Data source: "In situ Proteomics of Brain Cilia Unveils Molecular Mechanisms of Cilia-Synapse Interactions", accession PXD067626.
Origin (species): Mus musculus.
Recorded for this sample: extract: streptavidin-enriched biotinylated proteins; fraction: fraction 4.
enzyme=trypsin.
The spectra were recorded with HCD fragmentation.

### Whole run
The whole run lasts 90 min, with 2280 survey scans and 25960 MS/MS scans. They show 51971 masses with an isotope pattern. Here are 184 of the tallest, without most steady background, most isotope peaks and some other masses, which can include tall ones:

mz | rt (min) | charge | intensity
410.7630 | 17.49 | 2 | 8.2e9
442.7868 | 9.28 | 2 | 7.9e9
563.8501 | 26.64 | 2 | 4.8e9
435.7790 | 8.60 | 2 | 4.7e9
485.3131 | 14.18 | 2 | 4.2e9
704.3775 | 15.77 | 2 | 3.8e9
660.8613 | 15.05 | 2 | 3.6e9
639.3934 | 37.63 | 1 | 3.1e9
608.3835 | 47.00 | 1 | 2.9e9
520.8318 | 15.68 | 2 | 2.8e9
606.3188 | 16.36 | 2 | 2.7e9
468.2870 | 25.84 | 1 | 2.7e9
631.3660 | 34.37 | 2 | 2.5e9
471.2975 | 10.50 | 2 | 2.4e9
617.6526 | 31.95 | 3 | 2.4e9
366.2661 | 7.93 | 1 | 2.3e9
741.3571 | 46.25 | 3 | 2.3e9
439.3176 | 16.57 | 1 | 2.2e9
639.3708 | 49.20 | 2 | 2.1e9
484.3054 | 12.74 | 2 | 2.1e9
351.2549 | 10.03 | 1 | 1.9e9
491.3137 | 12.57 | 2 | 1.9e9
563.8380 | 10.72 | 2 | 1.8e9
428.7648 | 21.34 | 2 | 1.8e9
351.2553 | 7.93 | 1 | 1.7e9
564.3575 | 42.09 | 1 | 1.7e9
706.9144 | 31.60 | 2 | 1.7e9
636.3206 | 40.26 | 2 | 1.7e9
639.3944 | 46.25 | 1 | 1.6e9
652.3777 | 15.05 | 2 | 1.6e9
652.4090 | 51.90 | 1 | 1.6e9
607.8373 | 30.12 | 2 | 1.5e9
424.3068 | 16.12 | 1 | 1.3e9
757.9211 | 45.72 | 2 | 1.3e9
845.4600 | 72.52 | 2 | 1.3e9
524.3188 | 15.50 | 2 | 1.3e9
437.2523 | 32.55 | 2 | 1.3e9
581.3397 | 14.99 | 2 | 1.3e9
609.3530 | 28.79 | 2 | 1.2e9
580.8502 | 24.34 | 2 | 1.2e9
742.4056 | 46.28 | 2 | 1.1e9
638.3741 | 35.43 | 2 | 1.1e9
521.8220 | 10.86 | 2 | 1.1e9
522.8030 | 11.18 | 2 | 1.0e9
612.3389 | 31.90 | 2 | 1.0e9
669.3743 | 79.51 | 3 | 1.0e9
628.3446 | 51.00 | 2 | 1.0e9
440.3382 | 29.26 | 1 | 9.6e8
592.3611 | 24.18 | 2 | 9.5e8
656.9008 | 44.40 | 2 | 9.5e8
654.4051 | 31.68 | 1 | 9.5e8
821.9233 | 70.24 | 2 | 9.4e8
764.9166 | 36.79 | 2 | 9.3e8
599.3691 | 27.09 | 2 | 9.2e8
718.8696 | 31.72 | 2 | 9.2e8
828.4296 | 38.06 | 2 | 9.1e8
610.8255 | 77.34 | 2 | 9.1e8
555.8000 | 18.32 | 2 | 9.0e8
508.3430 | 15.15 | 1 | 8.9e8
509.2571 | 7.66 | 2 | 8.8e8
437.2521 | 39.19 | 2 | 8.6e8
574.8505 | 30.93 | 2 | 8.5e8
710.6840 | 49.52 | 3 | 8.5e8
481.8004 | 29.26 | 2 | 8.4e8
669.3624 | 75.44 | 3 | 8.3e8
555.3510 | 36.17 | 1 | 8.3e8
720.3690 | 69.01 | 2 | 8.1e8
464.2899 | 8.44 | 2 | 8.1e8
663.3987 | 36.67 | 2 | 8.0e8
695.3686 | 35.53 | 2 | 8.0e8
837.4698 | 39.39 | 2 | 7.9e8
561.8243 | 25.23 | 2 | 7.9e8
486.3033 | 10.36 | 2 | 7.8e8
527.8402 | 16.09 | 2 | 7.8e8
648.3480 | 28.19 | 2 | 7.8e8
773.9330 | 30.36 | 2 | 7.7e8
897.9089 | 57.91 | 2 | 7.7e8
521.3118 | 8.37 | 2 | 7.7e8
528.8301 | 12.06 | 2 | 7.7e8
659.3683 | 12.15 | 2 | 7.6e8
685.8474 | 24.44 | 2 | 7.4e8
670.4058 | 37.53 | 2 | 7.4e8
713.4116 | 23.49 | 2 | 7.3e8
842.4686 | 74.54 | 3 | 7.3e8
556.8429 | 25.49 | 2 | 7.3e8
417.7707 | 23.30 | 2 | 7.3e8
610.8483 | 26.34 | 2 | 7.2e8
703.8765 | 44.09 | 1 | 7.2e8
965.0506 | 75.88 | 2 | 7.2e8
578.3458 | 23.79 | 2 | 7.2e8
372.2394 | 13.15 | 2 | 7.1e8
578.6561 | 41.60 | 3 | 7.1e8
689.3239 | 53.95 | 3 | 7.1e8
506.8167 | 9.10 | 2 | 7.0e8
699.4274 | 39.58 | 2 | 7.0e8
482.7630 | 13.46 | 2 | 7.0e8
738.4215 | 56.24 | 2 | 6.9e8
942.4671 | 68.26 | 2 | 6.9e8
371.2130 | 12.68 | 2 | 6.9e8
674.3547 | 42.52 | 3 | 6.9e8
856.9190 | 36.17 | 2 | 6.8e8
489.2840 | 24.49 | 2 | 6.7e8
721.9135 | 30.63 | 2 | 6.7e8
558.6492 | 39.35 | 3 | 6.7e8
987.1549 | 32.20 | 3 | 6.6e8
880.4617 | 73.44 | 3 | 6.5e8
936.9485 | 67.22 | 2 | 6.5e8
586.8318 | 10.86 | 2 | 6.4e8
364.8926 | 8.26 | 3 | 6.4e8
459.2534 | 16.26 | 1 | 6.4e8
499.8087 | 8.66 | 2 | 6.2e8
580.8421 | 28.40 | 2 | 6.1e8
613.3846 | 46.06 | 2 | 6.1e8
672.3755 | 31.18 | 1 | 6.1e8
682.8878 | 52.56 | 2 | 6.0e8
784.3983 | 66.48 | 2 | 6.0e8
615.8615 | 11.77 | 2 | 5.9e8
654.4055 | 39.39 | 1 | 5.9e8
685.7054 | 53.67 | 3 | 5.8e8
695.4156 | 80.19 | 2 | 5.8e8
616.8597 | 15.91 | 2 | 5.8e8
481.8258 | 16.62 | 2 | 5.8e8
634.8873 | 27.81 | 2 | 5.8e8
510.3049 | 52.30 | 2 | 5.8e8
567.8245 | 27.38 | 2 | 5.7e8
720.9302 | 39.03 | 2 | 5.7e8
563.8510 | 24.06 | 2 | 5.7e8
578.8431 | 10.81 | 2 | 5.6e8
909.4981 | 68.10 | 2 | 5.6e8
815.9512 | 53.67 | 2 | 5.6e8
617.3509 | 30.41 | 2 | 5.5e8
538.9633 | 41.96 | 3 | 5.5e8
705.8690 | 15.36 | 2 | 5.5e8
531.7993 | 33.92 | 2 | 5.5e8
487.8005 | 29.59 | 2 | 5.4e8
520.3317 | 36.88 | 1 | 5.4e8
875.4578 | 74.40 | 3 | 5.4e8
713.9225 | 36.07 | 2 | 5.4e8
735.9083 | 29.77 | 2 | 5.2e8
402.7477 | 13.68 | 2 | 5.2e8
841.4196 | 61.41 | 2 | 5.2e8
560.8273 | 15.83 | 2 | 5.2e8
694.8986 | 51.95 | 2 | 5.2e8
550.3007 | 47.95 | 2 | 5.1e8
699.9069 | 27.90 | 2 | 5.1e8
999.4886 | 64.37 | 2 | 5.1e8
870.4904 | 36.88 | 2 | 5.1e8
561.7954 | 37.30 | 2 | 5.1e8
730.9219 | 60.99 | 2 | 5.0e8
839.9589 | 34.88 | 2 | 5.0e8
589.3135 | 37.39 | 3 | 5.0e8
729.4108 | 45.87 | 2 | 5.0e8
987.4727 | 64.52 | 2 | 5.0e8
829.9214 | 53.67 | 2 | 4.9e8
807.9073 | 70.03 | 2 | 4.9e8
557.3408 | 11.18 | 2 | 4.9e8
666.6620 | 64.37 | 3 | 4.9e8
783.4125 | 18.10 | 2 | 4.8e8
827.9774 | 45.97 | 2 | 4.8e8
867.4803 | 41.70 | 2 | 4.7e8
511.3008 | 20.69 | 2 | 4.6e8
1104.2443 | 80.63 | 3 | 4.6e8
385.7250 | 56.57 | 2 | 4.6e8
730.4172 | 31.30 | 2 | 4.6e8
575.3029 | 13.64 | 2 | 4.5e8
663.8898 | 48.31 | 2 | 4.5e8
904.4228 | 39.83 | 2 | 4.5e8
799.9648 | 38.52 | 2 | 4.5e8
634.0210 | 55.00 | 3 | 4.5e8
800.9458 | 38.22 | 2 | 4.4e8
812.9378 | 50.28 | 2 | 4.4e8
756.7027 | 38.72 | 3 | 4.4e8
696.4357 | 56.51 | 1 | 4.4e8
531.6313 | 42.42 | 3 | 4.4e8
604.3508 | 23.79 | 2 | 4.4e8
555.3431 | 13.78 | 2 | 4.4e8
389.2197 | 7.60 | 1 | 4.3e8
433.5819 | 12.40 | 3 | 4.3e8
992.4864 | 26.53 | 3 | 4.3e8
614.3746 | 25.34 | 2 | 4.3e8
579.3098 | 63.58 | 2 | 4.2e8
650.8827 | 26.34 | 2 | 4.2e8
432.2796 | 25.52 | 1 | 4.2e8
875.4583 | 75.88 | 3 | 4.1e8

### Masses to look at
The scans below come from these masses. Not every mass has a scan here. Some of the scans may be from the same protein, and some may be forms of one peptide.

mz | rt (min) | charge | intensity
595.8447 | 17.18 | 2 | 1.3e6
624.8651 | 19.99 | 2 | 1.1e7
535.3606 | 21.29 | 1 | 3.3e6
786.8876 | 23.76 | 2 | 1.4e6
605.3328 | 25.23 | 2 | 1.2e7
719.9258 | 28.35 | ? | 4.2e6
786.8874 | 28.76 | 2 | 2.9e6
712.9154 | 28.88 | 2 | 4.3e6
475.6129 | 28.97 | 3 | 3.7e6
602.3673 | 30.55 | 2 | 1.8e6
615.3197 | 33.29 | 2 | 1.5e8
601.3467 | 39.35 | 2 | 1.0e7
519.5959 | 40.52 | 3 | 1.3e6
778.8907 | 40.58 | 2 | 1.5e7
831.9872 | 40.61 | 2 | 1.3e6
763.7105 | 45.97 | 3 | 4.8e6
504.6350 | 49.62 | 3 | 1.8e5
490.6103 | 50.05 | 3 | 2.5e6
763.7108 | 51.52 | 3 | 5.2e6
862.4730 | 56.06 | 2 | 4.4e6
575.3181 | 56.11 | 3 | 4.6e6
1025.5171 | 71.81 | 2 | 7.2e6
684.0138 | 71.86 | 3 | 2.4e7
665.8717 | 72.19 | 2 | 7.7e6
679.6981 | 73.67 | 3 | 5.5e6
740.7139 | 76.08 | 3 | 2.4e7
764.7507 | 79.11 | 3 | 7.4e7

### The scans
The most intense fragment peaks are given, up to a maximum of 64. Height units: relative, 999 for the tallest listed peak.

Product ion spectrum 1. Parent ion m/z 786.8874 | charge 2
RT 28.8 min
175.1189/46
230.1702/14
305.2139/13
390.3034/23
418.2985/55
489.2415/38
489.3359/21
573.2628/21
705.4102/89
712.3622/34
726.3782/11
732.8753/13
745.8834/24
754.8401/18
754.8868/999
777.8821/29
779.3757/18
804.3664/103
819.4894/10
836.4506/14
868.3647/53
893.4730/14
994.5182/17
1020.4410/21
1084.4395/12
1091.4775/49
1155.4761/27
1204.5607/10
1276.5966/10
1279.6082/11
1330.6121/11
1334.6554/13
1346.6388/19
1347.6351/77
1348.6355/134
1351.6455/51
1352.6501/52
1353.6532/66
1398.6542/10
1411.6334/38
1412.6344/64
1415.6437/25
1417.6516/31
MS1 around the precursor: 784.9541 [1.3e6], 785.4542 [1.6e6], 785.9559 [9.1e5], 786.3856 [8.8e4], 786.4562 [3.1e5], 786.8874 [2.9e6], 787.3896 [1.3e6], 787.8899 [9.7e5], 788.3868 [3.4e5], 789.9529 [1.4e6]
Ion assignments:
y1	175.1189
tag ion	305.2139
a1	390.3034
b1	418.2985
b2	489.3359
b4	705.4102
prec-CH4SO++	754.8868
prec-H2O++	777.8821
y7-CH4SO	804.3664
b5	836.4506
y7	868.3647
b6	893.4730
b7	994.5182
y9-CH4SO	1020.4410
y9	1084.4395
y10-CH4SO	1091.4775
y10	1155.4761
b10-CH4SO	1334.6554
b10	1398.6542
Best candidate: (+304.21)-LATDMGTM(+15.99)QER
Estimated probability: 99%

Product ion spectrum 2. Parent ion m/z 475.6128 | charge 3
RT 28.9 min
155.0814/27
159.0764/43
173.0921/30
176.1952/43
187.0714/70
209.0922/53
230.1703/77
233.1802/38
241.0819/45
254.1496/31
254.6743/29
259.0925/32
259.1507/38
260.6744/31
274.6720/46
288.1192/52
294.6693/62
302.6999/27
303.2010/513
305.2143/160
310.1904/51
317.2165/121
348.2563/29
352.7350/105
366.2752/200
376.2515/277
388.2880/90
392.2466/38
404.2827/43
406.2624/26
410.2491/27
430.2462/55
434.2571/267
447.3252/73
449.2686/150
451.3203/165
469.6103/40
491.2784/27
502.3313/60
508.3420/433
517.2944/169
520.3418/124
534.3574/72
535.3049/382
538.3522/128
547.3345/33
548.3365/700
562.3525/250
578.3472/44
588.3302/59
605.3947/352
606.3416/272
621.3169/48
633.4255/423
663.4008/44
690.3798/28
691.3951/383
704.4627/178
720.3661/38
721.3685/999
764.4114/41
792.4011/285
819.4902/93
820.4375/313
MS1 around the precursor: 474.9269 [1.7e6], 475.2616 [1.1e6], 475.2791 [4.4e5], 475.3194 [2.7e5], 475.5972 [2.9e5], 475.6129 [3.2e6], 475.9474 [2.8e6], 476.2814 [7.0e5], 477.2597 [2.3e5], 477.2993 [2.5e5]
Ion assignments:
y2++	254.6743
y3++	303.2010
tag ion	305.2143
b1	392.2466
b2	449.2686
y1	451.3203
prec-H2O+++	469.6103
y2	508.3420
y7++	517.2944
a3	534.3574
b3	562.3525
y3	605.3947
a4	663.4008
b4	691.3951
b5	820.4375
Best candidate: (+304.21)-SGLEEPGK(+304.21)
Estimated probability: 99%

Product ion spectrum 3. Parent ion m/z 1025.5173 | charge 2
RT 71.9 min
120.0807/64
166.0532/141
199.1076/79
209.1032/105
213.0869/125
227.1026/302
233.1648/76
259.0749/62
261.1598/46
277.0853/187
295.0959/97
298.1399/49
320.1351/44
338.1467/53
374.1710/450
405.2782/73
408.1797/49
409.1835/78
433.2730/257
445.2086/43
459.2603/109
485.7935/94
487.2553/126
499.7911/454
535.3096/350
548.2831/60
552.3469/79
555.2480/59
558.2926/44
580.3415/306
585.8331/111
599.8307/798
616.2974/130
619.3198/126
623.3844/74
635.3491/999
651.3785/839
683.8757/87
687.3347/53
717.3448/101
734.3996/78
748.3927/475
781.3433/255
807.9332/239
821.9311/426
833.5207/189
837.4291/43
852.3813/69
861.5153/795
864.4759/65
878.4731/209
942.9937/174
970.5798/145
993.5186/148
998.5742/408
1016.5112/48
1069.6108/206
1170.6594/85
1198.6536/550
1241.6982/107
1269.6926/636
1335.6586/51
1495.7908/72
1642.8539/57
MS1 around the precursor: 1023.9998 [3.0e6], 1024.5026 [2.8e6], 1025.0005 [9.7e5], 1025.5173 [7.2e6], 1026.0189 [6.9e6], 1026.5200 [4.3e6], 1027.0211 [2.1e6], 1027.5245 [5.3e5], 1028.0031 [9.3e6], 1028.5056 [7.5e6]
Ion assignments:
immonium F	120.0807
y1	166.0532
int. PE-CO	199.1076
int. HA	209.1032
int. PE	227.1026
int. FI-CO	233.1648
int. FI	261.1598
y2-H2O	277.0853
y2	295.0959
int. EAP	298.1399
int. HAE-H2O	320.1351
int. HAE	338.1467
int. PEF	374.1710
a1	405.2782
y3	408.1797
int. HAEA	409.1835
b1	433.2730
int. APEF	445.2086
int. PEFI	487.2553
b7++	535.3096
int. PIHAE	548.2831
a2	552.3469
y4	555.2480
b2	580.3415
b8++	599.8307
int. PEFIE	616.2974
int. PIHAEA	619.3198
a3	623.3844
b9++	635.3491
b3	651.3785
b10++	683.8757
y6-CH4SO	717.3448
b11++	748.3927
y6	781.3433
b12++	821.9311
a5	833.5207
y7	852.3813
b5	861.5153
b13++	878.4731
b14++	942.9937
a6	970.5798
prec-CH4SO++	993.5186
b6	998.5742
prec-H2O++	1016.5112
b7	1069.6108
a8	1170.6594
b8	1198.6536
a9	1241.6982
b9	1269.6926
y12-CH4SO	1335.6586
b11	1495.7908
b12	1642.8539
Best candidate: (+304.21)-QFAPIHAEAPEFIEM(+15.99)
Estimated probability: 99%

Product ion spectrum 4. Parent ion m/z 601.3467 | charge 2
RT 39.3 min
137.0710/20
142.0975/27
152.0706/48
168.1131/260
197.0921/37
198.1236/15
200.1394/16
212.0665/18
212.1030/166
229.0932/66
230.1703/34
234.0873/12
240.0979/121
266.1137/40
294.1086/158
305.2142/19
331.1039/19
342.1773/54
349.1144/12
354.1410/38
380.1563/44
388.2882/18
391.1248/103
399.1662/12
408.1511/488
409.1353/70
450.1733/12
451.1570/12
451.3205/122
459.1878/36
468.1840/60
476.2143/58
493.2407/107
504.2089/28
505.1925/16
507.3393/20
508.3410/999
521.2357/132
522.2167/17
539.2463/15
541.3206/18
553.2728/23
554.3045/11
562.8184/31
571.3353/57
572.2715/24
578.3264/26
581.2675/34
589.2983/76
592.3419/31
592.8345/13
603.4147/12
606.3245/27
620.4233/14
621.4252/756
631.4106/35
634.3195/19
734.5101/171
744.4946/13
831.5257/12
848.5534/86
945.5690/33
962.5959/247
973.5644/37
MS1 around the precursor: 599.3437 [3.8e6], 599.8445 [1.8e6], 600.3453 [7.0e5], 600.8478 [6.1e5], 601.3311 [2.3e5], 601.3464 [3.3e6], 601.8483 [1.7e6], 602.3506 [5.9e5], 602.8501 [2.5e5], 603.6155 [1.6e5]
Ion assignments: no assignments
Best candidate: not identified

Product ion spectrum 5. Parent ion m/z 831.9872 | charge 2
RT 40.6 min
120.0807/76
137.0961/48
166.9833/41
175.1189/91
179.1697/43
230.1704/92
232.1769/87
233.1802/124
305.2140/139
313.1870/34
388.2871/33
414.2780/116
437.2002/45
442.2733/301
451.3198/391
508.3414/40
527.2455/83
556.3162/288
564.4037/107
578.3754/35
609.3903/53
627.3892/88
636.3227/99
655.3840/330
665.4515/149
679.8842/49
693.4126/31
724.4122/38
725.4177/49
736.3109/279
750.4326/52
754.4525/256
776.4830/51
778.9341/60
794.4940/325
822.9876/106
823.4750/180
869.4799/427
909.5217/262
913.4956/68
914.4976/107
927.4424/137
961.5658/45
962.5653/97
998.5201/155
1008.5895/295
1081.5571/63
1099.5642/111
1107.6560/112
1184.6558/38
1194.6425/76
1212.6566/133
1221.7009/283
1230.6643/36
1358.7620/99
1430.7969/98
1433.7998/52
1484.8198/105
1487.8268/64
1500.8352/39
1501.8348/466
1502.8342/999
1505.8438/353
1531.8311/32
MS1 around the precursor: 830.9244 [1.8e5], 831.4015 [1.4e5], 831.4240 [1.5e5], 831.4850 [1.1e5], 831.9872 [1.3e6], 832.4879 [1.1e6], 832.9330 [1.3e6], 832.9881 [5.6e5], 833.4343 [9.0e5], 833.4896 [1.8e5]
Ion assignments:
tag ion	305.2140
int. NVV	313.1870
a1	414.2780
b1	442.2733
y1	451.3198
b2	556.3162
y2	564.4037
a3	627.3892
b3	655.3840
y3	665.4515
b4	754.4525
y4-H2O	776.4830
y4	794.4940
prec-H2O++	822.9876
prec-NH3++	823.4750
b5	869.4799
y5	909.5217
b6	998.5201
y6	1008.5895
b7-H2O	1081.5571
b7	1099.5642
y7	1107.6560
a8	1184.6558
b8-H2O	1194.6425
b8	1212.6566
y8	1221.7009
Best candidate: (+304.21)-HNVVDETLK(+304.21)
Estimated probability: 99%

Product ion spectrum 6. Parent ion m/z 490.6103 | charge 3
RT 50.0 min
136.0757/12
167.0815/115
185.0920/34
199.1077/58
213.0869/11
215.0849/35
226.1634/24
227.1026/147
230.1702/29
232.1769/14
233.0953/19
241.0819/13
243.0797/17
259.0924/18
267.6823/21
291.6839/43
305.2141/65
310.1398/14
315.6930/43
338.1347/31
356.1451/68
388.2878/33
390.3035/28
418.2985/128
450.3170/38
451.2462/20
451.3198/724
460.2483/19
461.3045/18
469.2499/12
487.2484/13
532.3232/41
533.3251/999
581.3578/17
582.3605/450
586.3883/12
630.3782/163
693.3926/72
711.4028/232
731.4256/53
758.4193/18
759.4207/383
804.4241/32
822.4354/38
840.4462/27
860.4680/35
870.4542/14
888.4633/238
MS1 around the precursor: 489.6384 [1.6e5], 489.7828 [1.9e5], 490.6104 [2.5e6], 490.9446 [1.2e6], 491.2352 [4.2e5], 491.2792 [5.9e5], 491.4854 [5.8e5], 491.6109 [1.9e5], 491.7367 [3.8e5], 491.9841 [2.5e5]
Ion assignments:
int. DP-CO	185.0920
int. PE-CO	199.1077
int. DP	213.0869
y1++	226.1634
int. PE	227.1026
int. EE-H2O	241.0819
int. EE	259.0924
y2++	291.6839
tag ion	305.2141
int. PEE-H2O	338.1347
int. PEE	356.1451
a1	390.3035
b1	418.2985
y1	451.3198
y5-H2O++	460.2483
y5++	469.2499
b2	533.3251
y2	582.3605
b3	630.3782
y3-H2O	693.3926
y3	711.4028
a4	731.4256
b4	759.4207
y4-H2O	822.4354
y4	840.4462
a5	860.4680
b5-H2O	870.4542
b5	888.4633
Best candidate: (+304.21)-LDPEEMK(+304.21)
Estimated probability: 99%

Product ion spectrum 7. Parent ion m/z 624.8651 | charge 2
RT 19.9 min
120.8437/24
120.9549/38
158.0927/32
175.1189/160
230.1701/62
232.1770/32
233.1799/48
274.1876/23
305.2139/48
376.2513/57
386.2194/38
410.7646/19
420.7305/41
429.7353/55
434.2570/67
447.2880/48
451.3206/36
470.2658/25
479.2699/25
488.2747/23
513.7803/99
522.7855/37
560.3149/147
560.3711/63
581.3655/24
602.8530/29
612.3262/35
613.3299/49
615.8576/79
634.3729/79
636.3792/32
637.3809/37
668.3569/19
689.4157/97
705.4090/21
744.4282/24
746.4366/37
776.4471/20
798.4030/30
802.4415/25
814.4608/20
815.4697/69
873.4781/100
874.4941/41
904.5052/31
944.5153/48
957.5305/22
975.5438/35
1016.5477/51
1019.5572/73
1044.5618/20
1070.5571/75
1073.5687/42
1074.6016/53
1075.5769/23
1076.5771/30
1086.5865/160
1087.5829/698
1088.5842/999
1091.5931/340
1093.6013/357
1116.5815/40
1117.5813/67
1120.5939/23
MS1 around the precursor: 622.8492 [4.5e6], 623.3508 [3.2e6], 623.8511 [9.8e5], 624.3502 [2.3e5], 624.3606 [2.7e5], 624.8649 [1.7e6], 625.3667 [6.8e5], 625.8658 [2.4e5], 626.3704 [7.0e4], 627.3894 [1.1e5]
Ion assignments:
y1-NH3	158.0927
y1	175.1189
y2	274.1876
tag ion	305.2139
b1	376.2513
b2	447.2880
y5	560.3149
b3	560.3711
prec-H2O++	615.8576
b4	689.4157
b5	746.4366
y7	802.4415
y8	873.4781
b6	874.4941
b7-H2O	957.5305
b7	975.5438
b8	1074.6016
Best candidate: (+304.21)-AAIEGQTVR
Estimated probability: 99%
Probable second peptide in the scan: (+304.21)-EVTAAQVAR, 2+, precursor 624.87. Ions: b3 634.3729, b4 705.4090, b5 776.4471, y8 815.4697, b6 904.5052

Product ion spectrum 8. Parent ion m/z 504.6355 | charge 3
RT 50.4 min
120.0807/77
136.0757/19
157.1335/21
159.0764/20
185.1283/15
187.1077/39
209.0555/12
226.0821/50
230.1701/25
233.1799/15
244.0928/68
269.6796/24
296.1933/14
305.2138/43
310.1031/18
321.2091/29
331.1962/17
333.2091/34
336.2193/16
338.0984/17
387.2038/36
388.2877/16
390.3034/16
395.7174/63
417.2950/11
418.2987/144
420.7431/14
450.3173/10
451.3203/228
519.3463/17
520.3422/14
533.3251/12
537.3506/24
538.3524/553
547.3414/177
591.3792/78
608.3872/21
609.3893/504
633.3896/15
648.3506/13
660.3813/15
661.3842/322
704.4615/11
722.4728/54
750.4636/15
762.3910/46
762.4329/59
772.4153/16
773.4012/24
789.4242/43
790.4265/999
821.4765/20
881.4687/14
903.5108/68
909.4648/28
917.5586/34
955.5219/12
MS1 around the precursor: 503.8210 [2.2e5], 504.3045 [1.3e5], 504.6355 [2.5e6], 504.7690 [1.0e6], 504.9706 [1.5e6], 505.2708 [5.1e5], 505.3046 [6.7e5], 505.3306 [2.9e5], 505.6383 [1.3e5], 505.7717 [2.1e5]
Ion assignments:
int. LA-CO	157.1335
int. AS	159.0764
int. LA	185.1283
int. EN-H2O	226.0821
int. EN	244.0928
y2++	269.6796
y3-H2O++	296.1933
tag ion	305.2138
a1	390.3034
b1	418.2987
y1	451.3203
a2	519.3463
y2-H2O	520.3422
y2	538.3524
b2	547.3414
y3-H2O	591.3792
y3	609.3893
a3	633.3896
b3	661.3842
y4-H2O	704.4615
y4	722.4728
a4	762.4329
b4-H2O	772.4153
b4-NH3	773.4012
b4	790.4265
b5	903.5108
Best candidate: (+304.21)-LENELASK(+304.21)
Estimated probability: 99%

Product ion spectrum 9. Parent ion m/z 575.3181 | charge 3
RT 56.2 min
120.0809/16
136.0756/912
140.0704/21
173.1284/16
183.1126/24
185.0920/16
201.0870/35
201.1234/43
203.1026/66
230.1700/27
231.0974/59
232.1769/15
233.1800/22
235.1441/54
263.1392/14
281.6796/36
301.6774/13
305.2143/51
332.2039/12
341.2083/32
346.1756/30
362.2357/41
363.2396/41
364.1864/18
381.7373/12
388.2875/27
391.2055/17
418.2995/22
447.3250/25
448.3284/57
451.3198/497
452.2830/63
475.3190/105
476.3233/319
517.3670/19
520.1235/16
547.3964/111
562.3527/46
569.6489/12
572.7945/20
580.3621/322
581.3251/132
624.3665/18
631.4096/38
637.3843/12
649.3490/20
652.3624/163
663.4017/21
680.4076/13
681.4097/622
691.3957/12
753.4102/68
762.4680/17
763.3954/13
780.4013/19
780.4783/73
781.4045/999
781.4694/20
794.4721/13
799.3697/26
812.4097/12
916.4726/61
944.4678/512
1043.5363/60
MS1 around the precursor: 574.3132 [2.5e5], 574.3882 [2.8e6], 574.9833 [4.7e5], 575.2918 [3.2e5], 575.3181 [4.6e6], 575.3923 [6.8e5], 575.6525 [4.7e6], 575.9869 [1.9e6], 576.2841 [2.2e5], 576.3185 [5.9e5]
Ion assignments:
immonium F	120.0809
immonium Y	136.0756
int. VT-CO	173.1284
int. VT-H2O	183.1126
int. EA	201.0870
int. VT	201.1234
int. TE-CO	203.1026
int. TE	231.0974
int. YV-CO	235.1441
int. YV	263.1392
y2-H2O++	281.6796
tag ion	305.2143
y3-H2O++	332.2039
y3++	341.2083
int. YVT-H2O	346.1756
int. YVT	364.1864
y4-H2O++	381.7373
y1	451.3198
b1	452.2830
y2-H2O	562.3527
y2	580.3621
b2	581.3251
a3	624.3665
b3	652.3624
y3-H2O	663.4017
y3	681.4097
a4	753.4102
y4-H2O	762.4680
b4-H2O	763.3954
y4	780.4783
b4	781.4045
a5	916.4726
b5	944.4678
b6	1043.5363
Best candidate: (+304.21)-FEAEYVTEK(+304.21)
Estimated probability: 99%

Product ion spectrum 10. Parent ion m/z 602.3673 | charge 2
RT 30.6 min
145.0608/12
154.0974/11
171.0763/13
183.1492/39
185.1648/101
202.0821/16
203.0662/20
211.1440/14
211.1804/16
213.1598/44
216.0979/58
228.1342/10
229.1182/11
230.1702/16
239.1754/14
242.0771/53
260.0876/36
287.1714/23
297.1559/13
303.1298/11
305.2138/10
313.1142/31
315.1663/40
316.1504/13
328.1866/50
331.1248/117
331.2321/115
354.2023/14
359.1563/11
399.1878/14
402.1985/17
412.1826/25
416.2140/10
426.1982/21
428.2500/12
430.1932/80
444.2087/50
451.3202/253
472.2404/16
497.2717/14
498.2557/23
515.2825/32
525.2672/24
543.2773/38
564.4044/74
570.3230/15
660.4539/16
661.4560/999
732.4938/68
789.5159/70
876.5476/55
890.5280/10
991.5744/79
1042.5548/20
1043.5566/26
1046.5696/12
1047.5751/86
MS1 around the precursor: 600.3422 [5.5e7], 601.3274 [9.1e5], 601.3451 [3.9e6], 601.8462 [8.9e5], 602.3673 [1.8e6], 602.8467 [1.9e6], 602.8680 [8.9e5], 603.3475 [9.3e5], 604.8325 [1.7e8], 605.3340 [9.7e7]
Ion assignments:
int. SG	145.0608
int. PI-CO	183.1492
a2	185.1648
int. DS	203.0662
int. PI	211.1440
b2	213.1598
int. SGA	216.0979
int. LD	229.1182
int. DSG-H2O	242.0771
int. DSG	260.0876
tag ion	305.2138
int. LDS	316.1504
b3	328.1866
int. DSGA	331.1248
y1	451.3202
b5	472.2404
a6	515.2825
b6-H2O	525.2672
b6	543.2773
y2	564.4044
y3	661.4560
y4	732.4938
y5	789.5159
y6	876.5476
y7	991.5744
Best candidate: VLDSGAPIK(+304.21)
Estimated probability: 99%

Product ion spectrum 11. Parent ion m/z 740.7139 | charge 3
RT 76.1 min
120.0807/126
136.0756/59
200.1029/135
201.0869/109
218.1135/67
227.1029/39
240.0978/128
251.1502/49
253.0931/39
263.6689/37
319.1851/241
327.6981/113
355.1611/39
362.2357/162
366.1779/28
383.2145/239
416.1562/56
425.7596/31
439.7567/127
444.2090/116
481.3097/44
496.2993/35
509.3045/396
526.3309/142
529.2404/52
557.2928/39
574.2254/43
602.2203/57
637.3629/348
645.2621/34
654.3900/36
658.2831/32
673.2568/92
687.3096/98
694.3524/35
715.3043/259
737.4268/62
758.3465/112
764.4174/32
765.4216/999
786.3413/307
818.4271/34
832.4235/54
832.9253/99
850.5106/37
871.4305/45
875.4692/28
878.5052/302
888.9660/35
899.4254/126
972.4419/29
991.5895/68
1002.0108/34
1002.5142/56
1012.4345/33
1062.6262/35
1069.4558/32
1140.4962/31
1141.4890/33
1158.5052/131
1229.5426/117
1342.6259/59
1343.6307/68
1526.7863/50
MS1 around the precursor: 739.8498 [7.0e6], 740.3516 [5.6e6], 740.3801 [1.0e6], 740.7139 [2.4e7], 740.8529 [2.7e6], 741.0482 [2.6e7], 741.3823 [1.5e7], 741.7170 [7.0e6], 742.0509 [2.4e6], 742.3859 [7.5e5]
Ion assignments:
immonium F	120.0807
immonium Y	136.0756
y2-H2O	200.1029
y2-NH3	201.0869
y2	218.1135
int. PE	227.1029
int. HL	251.1502
int. DH	253.0931
int. PEQ	355.1611
b1	362.2357
int. DHL	366.1779
int. YDH	416.1562
y4	444.2090
a2	481.3097
b2	509.3045
int. YDHL	529.2404
y5	557.2928
b3	637.3629
y6	694.3524
a4	737.4268
b4	765.4216
b12++	832.4235
b12++ 13C	832.9253
a5	850.5106
b5	878.5052
b13++	888.9660
y8	972.4419
b6	991.5895
b15++	1002.0108
b15++ 13C	1002.5142
b7	1062.6262
y10-H2O	1140.4962
y10-NH3	1141.4890
y10	1158.5052
y11	1229.5426
y12	1342.6259
y12 13C	1343.6307
b11	1526.7863
Best candidate: (+304.21)-GFQQILAGEYDHLPEQA
Estimated probability: 99%

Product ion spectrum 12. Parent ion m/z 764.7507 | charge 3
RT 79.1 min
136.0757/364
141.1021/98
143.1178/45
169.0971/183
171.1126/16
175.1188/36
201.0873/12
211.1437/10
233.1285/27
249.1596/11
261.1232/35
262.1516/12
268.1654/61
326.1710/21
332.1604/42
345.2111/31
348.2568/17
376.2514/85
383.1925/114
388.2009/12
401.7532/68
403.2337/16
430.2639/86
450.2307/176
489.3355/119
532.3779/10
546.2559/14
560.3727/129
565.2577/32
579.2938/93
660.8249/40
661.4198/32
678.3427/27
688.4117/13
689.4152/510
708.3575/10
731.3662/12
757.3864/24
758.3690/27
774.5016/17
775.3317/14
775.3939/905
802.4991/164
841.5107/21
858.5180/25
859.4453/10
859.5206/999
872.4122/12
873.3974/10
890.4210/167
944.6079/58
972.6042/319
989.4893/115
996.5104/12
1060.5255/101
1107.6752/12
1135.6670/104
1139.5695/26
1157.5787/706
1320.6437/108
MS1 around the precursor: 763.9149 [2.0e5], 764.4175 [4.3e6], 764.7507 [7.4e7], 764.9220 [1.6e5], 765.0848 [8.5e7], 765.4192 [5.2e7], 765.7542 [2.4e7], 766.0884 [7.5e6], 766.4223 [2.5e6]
Ion assignments:
immonium Y	136.0757
int. PA-CO	141.1021
int. LG-CO	143.1178
int. PA	169.0971
int. LG	171.1126
y1	175.1188
int. AE	201.0873
int. PL	211.1437
int. YP-CO	233.1285
int. YP	261.1232
y2	262.1516
int. PAV	268.1654
int. DPL	326.1710
int. YPA	332.1604
a1	348.2568
b1	376.2514
int. PAVD	383.1925
y7++	388.2009
y4	450.2307
b2	489.3355
a3	532.3779
b3	560.3727
y5	565.2577
y11++	579.2938
y12++	660.8249
a4	661.4198
y6	678.3427
b4	689.4152
y13-H2O++	708.3575
y7-H2O	757.3864
y7-NH3	758.3690
a5	774.5016
y7	775.3939
b5	802.4991
b6-H2O	841.5107
b6	859.5206
y8-H2O	872.4122
y8-NH3	873.3974
y8	890.4210
a7	944.6079
b7	972.6042
y9	989.4893
y10	1060.5255
a8	1107.6752
b8	1135.6670
y11-H2O	1139.5695
y11	1157.5787
y12	1320.6437
Best candidate: (+304.21)-AIAELGIYPAVDPLDSTSR
Estimated probability: 99%

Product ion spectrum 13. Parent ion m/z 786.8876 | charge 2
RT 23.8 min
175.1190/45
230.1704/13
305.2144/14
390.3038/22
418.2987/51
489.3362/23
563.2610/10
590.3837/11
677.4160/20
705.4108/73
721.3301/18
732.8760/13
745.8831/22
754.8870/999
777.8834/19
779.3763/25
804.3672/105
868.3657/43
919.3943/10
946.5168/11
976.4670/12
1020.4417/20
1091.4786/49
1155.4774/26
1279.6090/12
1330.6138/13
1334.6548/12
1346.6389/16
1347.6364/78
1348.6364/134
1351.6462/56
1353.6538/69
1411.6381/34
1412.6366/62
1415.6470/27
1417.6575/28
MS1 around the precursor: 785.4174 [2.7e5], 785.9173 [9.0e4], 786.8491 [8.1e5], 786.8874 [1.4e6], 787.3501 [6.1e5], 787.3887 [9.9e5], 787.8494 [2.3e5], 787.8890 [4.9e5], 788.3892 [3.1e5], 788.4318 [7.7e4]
Same precursor as scan 1, but 5 min earlier. A modification may sit on another residue here, which would move the fragments between the two sites. Shared peaks include scan 1's b1, b2, b4, y1, y7 and y10.
Ion assignments:
y1	175.1190
tag ion	305.2144
a1	390.3038
b1	418.2987
b2	489.3362
y4	563.2610
b3	590.3837
a4	677.4160
b4	705.4108
y6	721.3301
prec-CH4SO++	754.8870
prec-H2O++	777.8834
y7-CH4SO	804.3672
y7	868.3657
y8-CH4SO	919.3943
b7-CH4SO	946.5168
y9-CH4SO	1020.4417
y10-CH4SO	1091.4786
y10	1155.4774
b10-CH4SO	1334.6548
Best candidate: (+304.21)-LATDM(+15.99)GTMQER
Estimated probability: 99%

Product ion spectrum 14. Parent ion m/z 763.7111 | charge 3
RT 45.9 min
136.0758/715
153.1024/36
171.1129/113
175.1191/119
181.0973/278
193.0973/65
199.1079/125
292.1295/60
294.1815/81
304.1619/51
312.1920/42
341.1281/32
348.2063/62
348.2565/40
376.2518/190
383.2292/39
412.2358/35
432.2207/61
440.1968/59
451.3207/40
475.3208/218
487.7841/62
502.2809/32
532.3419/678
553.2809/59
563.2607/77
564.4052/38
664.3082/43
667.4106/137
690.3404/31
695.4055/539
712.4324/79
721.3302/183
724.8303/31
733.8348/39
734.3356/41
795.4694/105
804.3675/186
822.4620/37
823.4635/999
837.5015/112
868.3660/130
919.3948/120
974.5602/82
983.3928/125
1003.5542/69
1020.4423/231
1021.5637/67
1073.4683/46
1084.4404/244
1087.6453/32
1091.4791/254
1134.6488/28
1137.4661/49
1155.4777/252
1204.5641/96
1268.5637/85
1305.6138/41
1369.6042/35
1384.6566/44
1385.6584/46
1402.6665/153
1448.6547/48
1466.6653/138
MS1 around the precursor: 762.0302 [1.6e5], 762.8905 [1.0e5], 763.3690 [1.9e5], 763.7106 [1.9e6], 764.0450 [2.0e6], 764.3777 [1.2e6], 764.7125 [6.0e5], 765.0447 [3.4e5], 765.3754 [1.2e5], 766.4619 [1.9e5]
Against scan 13, the neutral mass is about 716.35 Da heavier. Shared peaks include that scan's y1, y4, y6, y7 and y10. Moved by the same mass: scan 13's b1 to 1134.6488 (b8 here).
Ion assignments:
immonium Y	136.0758
int. PT-CO	171.1129
y1	175.1191
int. PT-H2O	181.0973
int. PT	199.1079
int. YQ	292.1295
int. PTL-H2O	294.1815
y2	304.1619
int. PTL	312.1920
a1	348.2565
b1	376.2518
int. PTLA	383.2292
y3	432.2207
b2	475.3208
b3	532.3419
y4	563.2607
y5	664.3082
a4	667.4106
b4	695.4055
y6	721.3302
y13-H2O++	724.8303
y13++	733.8348
y13++ 13C	734.3356
a5	795.4694
y7-CH4SO	804.3675
b5	823.4635
y7	868.3660
y8-CH4SO	919.3948
y8	983.3928
b7-H2O	1003.5542
y9-CH4SO	1020.4423
b7	1021.5637
y9	1084.4404
y10-CH4SO	1091.4791
b8	1134.6488
y10-H2O	1137.4661
y10	1155.4777
y11-CH4SO	1204.5641
y11	1268.5637
y12-CH4SO	1305.6138
y12	1369.6042
y13-CH4SO	1402.6665
y13-H2O	1448.6547
y13	1466.6653
Best candidate: (+304.21)-AVGYQPTLATDM(+15.99)GTMQER
Estimated probability: 99%

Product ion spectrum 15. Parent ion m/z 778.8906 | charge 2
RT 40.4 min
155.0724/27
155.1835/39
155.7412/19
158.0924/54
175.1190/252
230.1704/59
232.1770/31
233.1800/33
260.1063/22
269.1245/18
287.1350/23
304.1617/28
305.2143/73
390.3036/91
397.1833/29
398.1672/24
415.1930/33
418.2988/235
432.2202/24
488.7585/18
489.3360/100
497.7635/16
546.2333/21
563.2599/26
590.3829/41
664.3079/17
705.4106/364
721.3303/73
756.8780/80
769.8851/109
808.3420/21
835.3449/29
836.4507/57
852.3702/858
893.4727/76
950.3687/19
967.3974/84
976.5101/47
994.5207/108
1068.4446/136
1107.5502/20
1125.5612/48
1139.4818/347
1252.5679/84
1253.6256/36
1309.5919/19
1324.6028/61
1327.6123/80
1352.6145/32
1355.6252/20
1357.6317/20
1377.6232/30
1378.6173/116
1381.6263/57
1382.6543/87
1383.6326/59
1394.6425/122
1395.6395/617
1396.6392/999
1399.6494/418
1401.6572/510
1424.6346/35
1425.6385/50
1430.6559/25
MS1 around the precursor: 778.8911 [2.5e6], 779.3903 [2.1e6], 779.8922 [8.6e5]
Relative to scan 1, the neutral mass is about 15.99 Da lighter. Shared peaks include that scan's b1, b2, b4, b5, b6, b7 and y1. Shifted by that mass: that scan's b10 to 1382.6543, y7 to 852.3702, y9 to 1068.4446, y10 to 1139.4818.
Ion assignments:
y1-NH3	158.0924
y1	175.1190
int. MQ	260.1063
y2-NH3	287.1350
y2	304.1617
tag ion	305.2143
a1	390.3036
y3-NH3	415.1930
b1	418.2988
y3	432.2202
b2	489.3360
y4-NH3	546.2333
y4	563.2599
b3	590.3829
y5	664.3079
b4	705.4106
y6	721.3303
prec-H2O++	769.8851
y7-NH3	835.3449
b5	836.4507
y7	852.3702
b6	893.4727
y8-NH3	950.3687
y8	967.3974
b7-H2O	976.5101
b7	994.5207
y9	1068.4446
b8-H2O	1107.5502
b8	1125.5612
y10	1139.4818
b9	1253.6256
b10	1382.6543
Best candidate: (+304.21)-LATDMGTMQER
Estimated probability: 99%

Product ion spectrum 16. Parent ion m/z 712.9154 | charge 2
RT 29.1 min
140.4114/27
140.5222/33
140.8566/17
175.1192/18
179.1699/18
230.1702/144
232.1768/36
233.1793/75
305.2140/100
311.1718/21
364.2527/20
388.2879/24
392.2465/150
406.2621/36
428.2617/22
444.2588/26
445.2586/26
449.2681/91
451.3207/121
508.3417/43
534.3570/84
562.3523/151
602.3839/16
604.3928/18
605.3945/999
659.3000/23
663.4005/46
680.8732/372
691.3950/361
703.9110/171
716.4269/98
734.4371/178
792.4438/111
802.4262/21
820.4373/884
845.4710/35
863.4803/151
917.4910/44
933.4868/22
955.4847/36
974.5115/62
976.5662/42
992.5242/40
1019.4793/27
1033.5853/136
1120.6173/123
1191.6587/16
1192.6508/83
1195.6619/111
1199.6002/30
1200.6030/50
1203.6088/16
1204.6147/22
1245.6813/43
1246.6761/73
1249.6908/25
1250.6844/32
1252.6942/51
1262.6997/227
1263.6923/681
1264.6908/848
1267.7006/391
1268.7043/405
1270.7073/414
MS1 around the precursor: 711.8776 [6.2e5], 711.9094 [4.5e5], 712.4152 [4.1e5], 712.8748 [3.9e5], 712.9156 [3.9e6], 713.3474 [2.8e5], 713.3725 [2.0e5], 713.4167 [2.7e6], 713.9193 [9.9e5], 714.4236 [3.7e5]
The same neutral mass as scan 2, in a different charge state and at about the same time. The peaks in common include that scan's b1, b2, b3, b4, b5, y1, y2 and y3.
Ion assignments:
tag ion	305.2140
a1	364.2527
b1	392.2465
b2	449.2681
y1	451.3207
y2	508.3417
a3	534.3570
b3	562.3523
y3	605.3945
a4	663.4005
b4	691.3950
prec-H2O++	703.9110
y4-H2O	716.4269
y4	734.4371
a5	792.4438
b5-H2O	802.4262
b5	820.4373
y5-H2O	845.4710
y5	863.4803
b6	917.4910
b7	974.5115
y6	976.5662
y7	1033.5853
Best candidate: (+304.21)-SGLEEPGK(+304.21)
Estimated probability: 99%

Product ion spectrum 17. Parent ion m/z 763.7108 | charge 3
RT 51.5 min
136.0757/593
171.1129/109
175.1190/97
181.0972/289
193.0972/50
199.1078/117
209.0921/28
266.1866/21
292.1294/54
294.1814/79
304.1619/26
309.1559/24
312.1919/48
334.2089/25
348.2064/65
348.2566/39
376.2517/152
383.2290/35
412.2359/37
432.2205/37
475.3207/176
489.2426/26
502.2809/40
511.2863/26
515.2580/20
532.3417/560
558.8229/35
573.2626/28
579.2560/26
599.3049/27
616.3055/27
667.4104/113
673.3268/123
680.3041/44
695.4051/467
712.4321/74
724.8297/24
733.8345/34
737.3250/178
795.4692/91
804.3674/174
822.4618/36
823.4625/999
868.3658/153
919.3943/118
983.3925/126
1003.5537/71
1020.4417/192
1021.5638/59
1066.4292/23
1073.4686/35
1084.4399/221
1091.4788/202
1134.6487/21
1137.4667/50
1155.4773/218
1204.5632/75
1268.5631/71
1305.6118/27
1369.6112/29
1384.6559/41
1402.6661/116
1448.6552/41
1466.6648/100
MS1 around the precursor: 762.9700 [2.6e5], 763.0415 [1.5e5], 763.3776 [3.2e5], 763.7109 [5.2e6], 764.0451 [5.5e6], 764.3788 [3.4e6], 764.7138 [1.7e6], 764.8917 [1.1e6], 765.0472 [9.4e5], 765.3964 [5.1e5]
Same precursor as scan 14, but 6 min later. A modification may sit on another residue here, which would move the fragments between the two sites. Shared peaks include that scan's y7, y8, y9, y10, y11, y12, y13 and y13++.
Ion assignments:
immonium Y	136.0757
int. PT-CO	171.1129
y1	175.1190
int. PT-H2O	181.0972
int. PT	199.1078
int. YQ	292.1294
int. PTL-H2O	294.1814
y2	304.1619
int. PTL	312.1919
a1	348.2566
b1	376.2517
int. PTLA	383.2290
y3	432.2205
b2	475.3207
y4-CH4SO	515.2580
b3	532.3417
y4	579.2560
int. PTLATD	599.3049
y5-CH4SO	616.3055
a4	667.4104
y6-CH4SO	673.3268
y5	680.3041
b4	695.4051
y13-H2O++	724.8297
y13++	733.8345
y6	737.3250
a5	795.4692
y7-CH4SO	804.3674
b5	823.4625
y7	868.3658
y8-CH4SO	919.3943
y8	983.3925
b7-H2O	1003.5537
y9-CH4SO	1020.4417
b7	1021.5638
y9-H2O	1066.4292
y9	1084.4399
y10-CH4SO	1091.4788
b8	1134.6487
y10-H2O	1137.4667
y10	1155.4773
y11-CH4SO	1204.5632
y11	1268.5631
y12-CH4SO	1305.6118
y12	1369.6112
y13-CH4SO	1402.6661
y13-H2O	1448.6552
y13	1466.6648
Best candidate: (+304.21)-AVGYQPTLATDMGTM(+15.99)QER
Estimated probability: 99%

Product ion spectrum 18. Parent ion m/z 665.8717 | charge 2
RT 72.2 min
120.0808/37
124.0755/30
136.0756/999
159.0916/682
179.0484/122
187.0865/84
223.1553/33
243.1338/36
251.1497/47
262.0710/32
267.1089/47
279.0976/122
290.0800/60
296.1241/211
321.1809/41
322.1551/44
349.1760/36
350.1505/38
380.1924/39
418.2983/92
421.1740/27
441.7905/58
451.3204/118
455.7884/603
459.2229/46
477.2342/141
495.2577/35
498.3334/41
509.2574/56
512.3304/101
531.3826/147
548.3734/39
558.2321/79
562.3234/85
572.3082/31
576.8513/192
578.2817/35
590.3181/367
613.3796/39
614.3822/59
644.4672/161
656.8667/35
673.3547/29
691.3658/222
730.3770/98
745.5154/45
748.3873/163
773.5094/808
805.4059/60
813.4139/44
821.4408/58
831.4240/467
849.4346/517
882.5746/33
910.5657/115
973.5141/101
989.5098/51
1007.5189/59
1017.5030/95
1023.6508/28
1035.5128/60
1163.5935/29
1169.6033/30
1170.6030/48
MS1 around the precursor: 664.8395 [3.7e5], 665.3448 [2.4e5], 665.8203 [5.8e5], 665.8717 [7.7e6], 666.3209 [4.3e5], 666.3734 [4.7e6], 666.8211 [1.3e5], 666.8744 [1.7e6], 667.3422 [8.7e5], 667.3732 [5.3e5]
Ion assignments:
y1	179.0484
y2-H2O	290.0800
int. LEH	380.1924
b1	418.2983
y3	421.1740
b5++	455.7884
b6++	512.3304
b2	531.3826
y4	558.2321
b7++	576.8513
b3	644.4672
prec-H2O++	656.8667
a4	745.5154
b4	773.5094
a5	882.5746
b5	910.5657
b6	1023.6508
Best candidate: (+304.21)-LLLEHLEC(+57.02)
Estimated probability: 99%

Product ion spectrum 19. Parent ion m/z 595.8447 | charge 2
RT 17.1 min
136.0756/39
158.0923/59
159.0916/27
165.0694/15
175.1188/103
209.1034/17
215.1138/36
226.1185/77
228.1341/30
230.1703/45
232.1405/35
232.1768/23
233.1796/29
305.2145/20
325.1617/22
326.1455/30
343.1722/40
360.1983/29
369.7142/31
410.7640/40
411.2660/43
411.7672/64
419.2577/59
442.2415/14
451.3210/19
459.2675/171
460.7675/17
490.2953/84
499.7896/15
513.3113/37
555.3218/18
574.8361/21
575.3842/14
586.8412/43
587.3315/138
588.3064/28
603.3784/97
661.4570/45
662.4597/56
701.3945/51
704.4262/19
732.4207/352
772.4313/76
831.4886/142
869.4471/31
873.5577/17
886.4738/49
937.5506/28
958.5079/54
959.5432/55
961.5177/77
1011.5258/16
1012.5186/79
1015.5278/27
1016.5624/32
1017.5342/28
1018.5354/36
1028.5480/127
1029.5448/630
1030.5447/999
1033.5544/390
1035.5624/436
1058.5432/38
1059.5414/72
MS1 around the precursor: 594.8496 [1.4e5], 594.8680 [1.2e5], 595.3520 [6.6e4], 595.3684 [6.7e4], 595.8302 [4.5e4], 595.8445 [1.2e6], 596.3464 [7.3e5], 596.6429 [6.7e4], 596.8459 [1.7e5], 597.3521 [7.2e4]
Ion assignments:
y1-NH3	158.0923
y1	175.1188
y2-NH3	215.1138
y2	232.1405
tag ion	305.2145
y3-NH3	343.1722
y3	360.1983
b1	419.2577
y4-NH3	442.2415
y4	459.2675
b2	490.2953
a3	575.3842
prec-H2O++	586.8412
prec-NH3++	587.3315
y5	588.3064
b3	603.3784
y6	701.3945
a4	704.4262
b4	732.4207
y7	772.4313
b5	831.4886
b6	959.5432
b7	1016.5624
Best candidate: (+304.21)-NALEVQGR
Estimated probability: 99%

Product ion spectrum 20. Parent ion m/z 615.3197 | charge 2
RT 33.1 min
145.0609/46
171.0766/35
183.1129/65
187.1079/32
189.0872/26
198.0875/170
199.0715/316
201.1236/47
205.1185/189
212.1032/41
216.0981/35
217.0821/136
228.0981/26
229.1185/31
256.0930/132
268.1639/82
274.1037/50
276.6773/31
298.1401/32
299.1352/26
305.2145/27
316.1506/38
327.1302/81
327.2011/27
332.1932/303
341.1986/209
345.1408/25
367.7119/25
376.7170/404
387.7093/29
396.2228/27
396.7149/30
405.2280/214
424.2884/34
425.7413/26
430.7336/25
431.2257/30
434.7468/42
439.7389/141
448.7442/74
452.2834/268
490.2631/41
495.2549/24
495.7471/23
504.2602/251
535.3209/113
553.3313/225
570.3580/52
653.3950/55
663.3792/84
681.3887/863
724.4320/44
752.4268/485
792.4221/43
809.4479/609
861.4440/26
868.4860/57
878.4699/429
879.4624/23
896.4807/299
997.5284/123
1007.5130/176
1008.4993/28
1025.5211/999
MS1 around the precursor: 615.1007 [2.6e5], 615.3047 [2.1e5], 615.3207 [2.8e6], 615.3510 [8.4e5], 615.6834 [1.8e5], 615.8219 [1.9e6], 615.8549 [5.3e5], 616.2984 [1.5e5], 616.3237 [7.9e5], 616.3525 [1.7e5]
Ion assignments:
int. GS	145.0609
y2-H2O	187.1079
int. SE-CO	189.0872
int. AGS-H2O	198.0875
int. SE-H2O	199.0715
int. EV-CO	201.1236
y2	205.1185
int. AGS	216.0981
int. SE	217.0821
int. EV	229.1185
int. GSE-H2O	256.0930
int. GSE	274.1037
tag ion	305.2145
y3-H2O	316.1506
int. AGSE	345.1408
a1	424.2884
b1	452.2834
b2-H2O	535.3209
b2	553.3313
a3	653.3950
b3-H2O	663.3792
b3	681.3887
a4	724.4320
b4	752.4268
b5-NH3	792.4221
b5	809.4479
a6	868.4860
b6-H2O	878.4699
b6	896.4807
a7	997.5284
b7-H2O	1007.5130
b7-NH3	1008.4993
b7	1025.5211
Best candidate: (+304.21)-FTQAGSEVS
Estimated probability: 99%

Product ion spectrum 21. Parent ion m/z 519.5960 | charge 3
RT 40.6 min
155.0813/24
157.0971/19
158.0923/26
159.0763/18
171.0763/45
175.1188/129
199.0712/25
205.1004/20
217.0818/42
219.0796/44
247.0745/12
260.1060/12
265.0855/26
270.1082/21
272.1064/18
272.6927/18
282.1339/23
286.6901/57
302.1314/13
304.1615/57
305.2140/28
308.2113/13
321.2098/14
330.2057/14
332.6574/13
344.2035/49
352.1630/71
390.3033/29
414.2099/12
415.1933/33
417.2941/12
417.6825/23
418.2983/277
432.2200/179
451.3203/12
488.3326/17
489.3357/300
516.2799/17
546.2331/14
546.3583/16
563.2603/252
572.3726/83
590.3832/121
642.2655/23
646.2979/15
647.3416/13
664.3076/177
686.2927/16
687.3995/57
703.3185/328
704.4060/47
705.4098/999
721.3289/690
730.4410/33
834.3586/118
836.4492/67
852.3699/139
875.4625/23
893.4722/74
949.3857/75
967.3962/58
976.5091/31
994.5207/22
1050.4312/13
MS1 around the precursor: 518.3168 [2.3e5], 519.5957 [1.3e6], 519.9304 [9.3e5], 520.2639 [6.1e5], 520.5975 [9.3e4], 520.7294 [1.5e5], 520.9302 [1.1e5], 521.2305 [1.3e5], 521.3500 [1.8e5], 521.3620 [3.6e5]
Same neutral mass as scan 15, in a different charge state and at about the same time. The peaks in common include scan 15's y1, y2, y3, y4, y5, y6, y7 and y8.
Ion assignments:
y1-NH3	158.0923
int. GT	159.0763
y1	175.1188
int. TD-H2O	199.0712
int. TD	217.0818
int. DM-CO	219.0796
int. DM	247.0745
int. MQ	260.1060
y4++	282.1339
y2	304.1615
tag ion	305.2140
y5++	332.6574
y6-H2O++	352.1630
a1	390.3033
y3-H2O	414.2099
y3-NH3	415.1933
y7-H2O++	417.6825
b1	418.2983
y3	432.2200
b2	489.3357
y4-NH3	546.2331
y4	563.2603
b3-H2O	572.3726
b3	590.3832
y5-H2O	646.2979
y5	664.3076
b4-H2O	687.3995
y6-H2O	703.3185
b4	705.4098
y6	721.3289
y7-H2O	834.3586
b5	836.4492
y7	852.3699
b6-H2O	875.4625
b6	893.4722
y8-H2O	949.3857
y8	967.3962
b7-H2O	976.5091
b7	994.5207
y9-H2O	1050.4312
Best candidate: (+304.21)-LATDMGTMQER
Estimated probability: 99%

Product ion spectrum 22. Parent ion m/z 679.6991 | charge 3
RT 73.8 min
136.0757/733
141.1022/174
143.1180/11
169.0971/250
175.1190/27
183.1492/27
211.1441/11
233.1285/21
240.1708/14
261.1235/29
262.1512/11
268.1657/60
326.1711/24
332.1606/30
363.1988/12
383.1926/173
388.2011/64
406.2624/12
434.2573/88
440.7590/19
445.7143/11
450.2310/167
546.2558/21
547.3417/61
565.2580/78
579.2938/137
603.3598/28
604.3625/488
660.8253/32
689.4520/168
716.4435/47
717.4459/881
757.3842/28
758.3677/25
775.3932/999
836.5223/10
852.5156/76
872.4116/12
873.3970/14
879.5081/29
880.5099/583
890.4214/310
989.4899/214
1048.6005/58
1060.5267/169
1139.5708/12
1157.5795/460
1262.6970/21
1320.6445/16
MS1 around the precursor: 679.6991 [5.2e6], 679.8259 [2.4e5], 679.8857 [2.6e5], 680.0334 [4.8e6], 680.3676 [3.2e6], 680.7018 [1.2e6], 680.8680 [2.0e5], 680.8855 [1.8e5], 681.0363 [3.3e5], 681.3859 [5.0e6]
Against scan 12, the neutral mass is about 255.15 Da lighter. The peaks in common include scan 12's y7++, y8, y9, y10, y11, y11++, y12 and y12++. Moved by the same mass: that scan's b4 to 434.2573 (b1 here), b5 to 547.3417 (b2 here), b6 to 604.3625 (b3 here), b7 to 717.4459 (b4 here), b8 to 880.5099 (b5 here).
Ion assignments:
immonium Y	136.0757
int. PA-CO	141.1022
int. PA	169.0971
y1	175.1190
int. PL-CO	183.1492
int. PL	211.1441
int. YP-CO	233.1285
int. YP	261.1235
y2	262.1512
int. PAV	268.1657
int. DPL	326.1711
int. YPA	332.1606
y3	363.1988
int. PAVD	383.1926
y7++	388.2011
a1	406.2624
b1	434.2573
y8++	445.7143
y4	450.2310
b2	547.3417
y5	565.2580
y11++	579.2938
b3	604.3625
y12++	660.8253
a4	689.4520
b4	717.4459
y7-H2O	757.3842
y7-NH3	758.3677
y7	775.3932
a5	852.5156
y8-H2O	872.4116
y8-NH3	873.3970
b5	880.5099
y8	890.4214
y9	989.4899
b7	1048.6005
y10	1060.5267
y11-H2O	1139.5708
y11	1157.5795
b9	1262.6970
y12	1320.6445
Best candidate: (+304.21)-ELGIYPAVDPLDSTSR
Estimated probability: 99%

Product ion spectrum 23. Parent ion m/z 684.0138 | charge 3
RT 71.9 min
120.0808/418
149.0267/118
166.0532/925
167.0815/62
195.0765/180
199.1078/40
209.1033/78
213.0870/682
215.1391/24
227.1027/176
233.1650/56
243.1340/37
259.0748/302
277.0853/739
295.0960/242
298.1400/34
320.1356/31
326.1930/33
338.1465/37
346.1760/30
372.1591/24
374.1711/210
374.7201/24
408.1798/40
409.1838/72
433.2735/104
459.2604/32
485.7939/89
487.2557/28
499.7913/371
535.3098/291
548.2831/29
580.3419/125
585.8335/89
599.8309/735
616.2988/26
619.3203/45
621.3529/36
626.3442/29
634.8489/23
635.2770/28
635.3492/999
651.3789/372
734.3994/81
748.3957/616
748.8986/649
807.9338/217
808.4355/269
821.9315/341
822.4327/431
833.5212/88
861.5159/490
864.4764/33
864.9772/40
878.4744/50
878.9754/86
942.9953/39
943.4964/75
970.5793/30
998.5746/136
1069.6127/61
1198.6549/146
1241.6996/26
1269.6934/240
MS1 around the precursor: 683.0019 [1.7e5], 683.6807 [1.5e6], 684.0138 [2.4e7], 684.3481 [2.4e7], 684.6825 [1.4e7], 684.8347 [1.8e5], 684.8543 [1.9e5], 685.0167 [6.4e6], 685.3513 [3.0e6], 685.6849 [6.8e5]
Same neutral mass as scan 3, in a different charge state and at about the same time. Recurring here: scan 3's b9++, b11++, b12++, b13++, b14++, y1, y2 and y3.
Ion assignments:
immonium F	120.0808
y1	166.0532
int. PE-CO	199.1078
int. HA	209.1033
int. IE-CO	215.1391
int. PE	227.1027
int. IE	243.1340
y2-H2O	277.0853
y2	295.0960
int. EAP	298.1400
int. HAE-H2O	320.1356
int. HAE	338.1465
int. PEF	374.1711
y3	408.1798
int. HAEA	409.1838
b1	433.2735
int. PEFI	487.2557
b6++	499.7913
b7++	535.3098
int. PIHAE	548.2831
b2	580.3419
b8++	599.8309
int. PEFIE	616.2988
int. PIHAEA	619.3203
b9-H2O++	626.3442
b9++	635.3492
b3	651.3789
b11++	748.3957
b11++ 13C	748.8986
b12++	821.9315
b12++ 13C	822.4327
a5	833.5212
b5	861.5159
b13++	878.4744
b13++ 13C	878.9754
b14++	942.9953
b14++ 13C	943.4964
a6	970.5793
b6	998.5746
b7	1069.6127
b8	1198.6549
a9	1241.6996
b9	1269.6934
Best candidate: (+304.21)-QFAPIHAEAPEFIEM(+15.99)
Estimated probability: 99%

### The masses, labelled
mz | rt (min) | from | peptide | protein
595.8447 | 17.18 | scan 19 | (+304.21)-NALEVQGR | Atp5f1b
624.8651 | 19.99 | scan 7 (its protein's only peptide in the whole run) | (+304.21)-AAIEGQTVR | Vps13d (rests on one peptide)
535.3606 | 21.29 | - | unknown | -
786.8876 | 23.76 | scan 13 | (+304.21)-LATDM(+15.99)GTMQER | Atp5f1b
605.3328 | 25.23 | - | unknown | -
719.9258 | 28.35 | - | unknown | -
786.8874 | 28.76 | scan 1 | (+304.21)-LATDMGTM(+15.99)QER | Atp5f1b
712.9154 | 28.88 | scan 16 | (+304.21)-SGLEEPGK(+304.21) | Ppfia3
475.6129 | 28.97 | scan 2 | (+304.21)-SGLEEPGK(+304.21) | Ppfia3
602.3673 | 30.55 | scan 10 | VLDSGAPIK(+304.21) | Atp5f1b
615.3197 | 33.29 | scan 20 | (+304.21)-FTQAGSEVS | Atp5f1b
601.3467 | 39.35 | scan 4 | unknown | -
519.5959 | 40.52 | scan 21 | (+304.21)-LATDMGTMQER | Atp5f1b
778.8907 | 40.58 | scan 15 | (+304.21)-LATDMGTMQER | Atp5f1b
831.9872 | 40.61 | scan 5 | (+304.21)-HNVVDETLK(+304.21) | Mospd2
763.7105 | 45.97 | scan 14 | (+304.21)-AVGYQPTLATDM(+15.99)GTMQER | Atp5f1b
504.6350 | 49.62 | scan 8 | (+304.21)-LENELASK(+304.21) | Ppfia3
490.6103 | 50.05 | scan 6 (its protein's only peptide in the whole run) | (+304.21)-LDPEEMK(+304.21) | Tomm5 (rests on one peptide)
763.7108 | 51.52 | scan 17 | (+304.21)-AVGYQPTLATDMGTM(+15.99)QER | Atp5f1b
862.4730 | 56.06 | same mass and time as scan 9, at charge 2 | (+304.21)-FEAEYVTEK(+304.21) | Mospd2
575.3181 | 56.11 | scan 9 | (+304.21)-FEAEYVTEK(+304.21) | Mospd2
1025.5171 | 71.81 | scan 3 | (+304.21)-QFAPIHAEAPEFIEM(+15.99) | Atp5f1b
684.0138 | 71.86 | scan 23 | (+304.21)-QFAPIHAEAPEFIEM(+15.99) | Atp5f1b
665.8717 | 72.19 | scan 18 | (+304.21)-LLLEHLEC(+57.02) | Ppfia3 (or a close relative)
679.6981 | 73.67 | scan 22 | (+304.21)-ELGIYPAVDPLDSTSR | Atp5f1b
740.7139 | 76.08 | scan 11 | (+304.21)-GFQQILAGEYDHLPEQA | Atp5f1b
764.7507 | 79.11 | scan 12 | (+304.21)-AIAELGIYPAVDPLDSTSR | Atp5f1b

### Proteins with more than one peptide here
- Scans 1, 3, 10, 11, 12, 13, 14, 15, 17, 19, 20, 21, 22 and 23: 9 peptides of ATP synthase F(1) complex catalytic subunit beta, mitochondrial (Atp5f1b, P56480). These scans cover residues 84-91, 125-133, 162-176, 311-319, 328-345, 388-406 and 490-506 of its 529 residues.
- Scans 2, 8, 16 and 18: 3 peptides of Liprin-alpha-3 (Ppfia3, P60469). These scans cover residues 115-122, 207-214 and 329-336 of its 1194 residues. 1 of the peptides could also come from a close relative.
- Scans 5 and 9: 2 peptides of Motile sperm domain-containing protein 2 (Mospd2, Q9CWP6). These scans cover residues 20-28 and 55-63 of its 518 residues.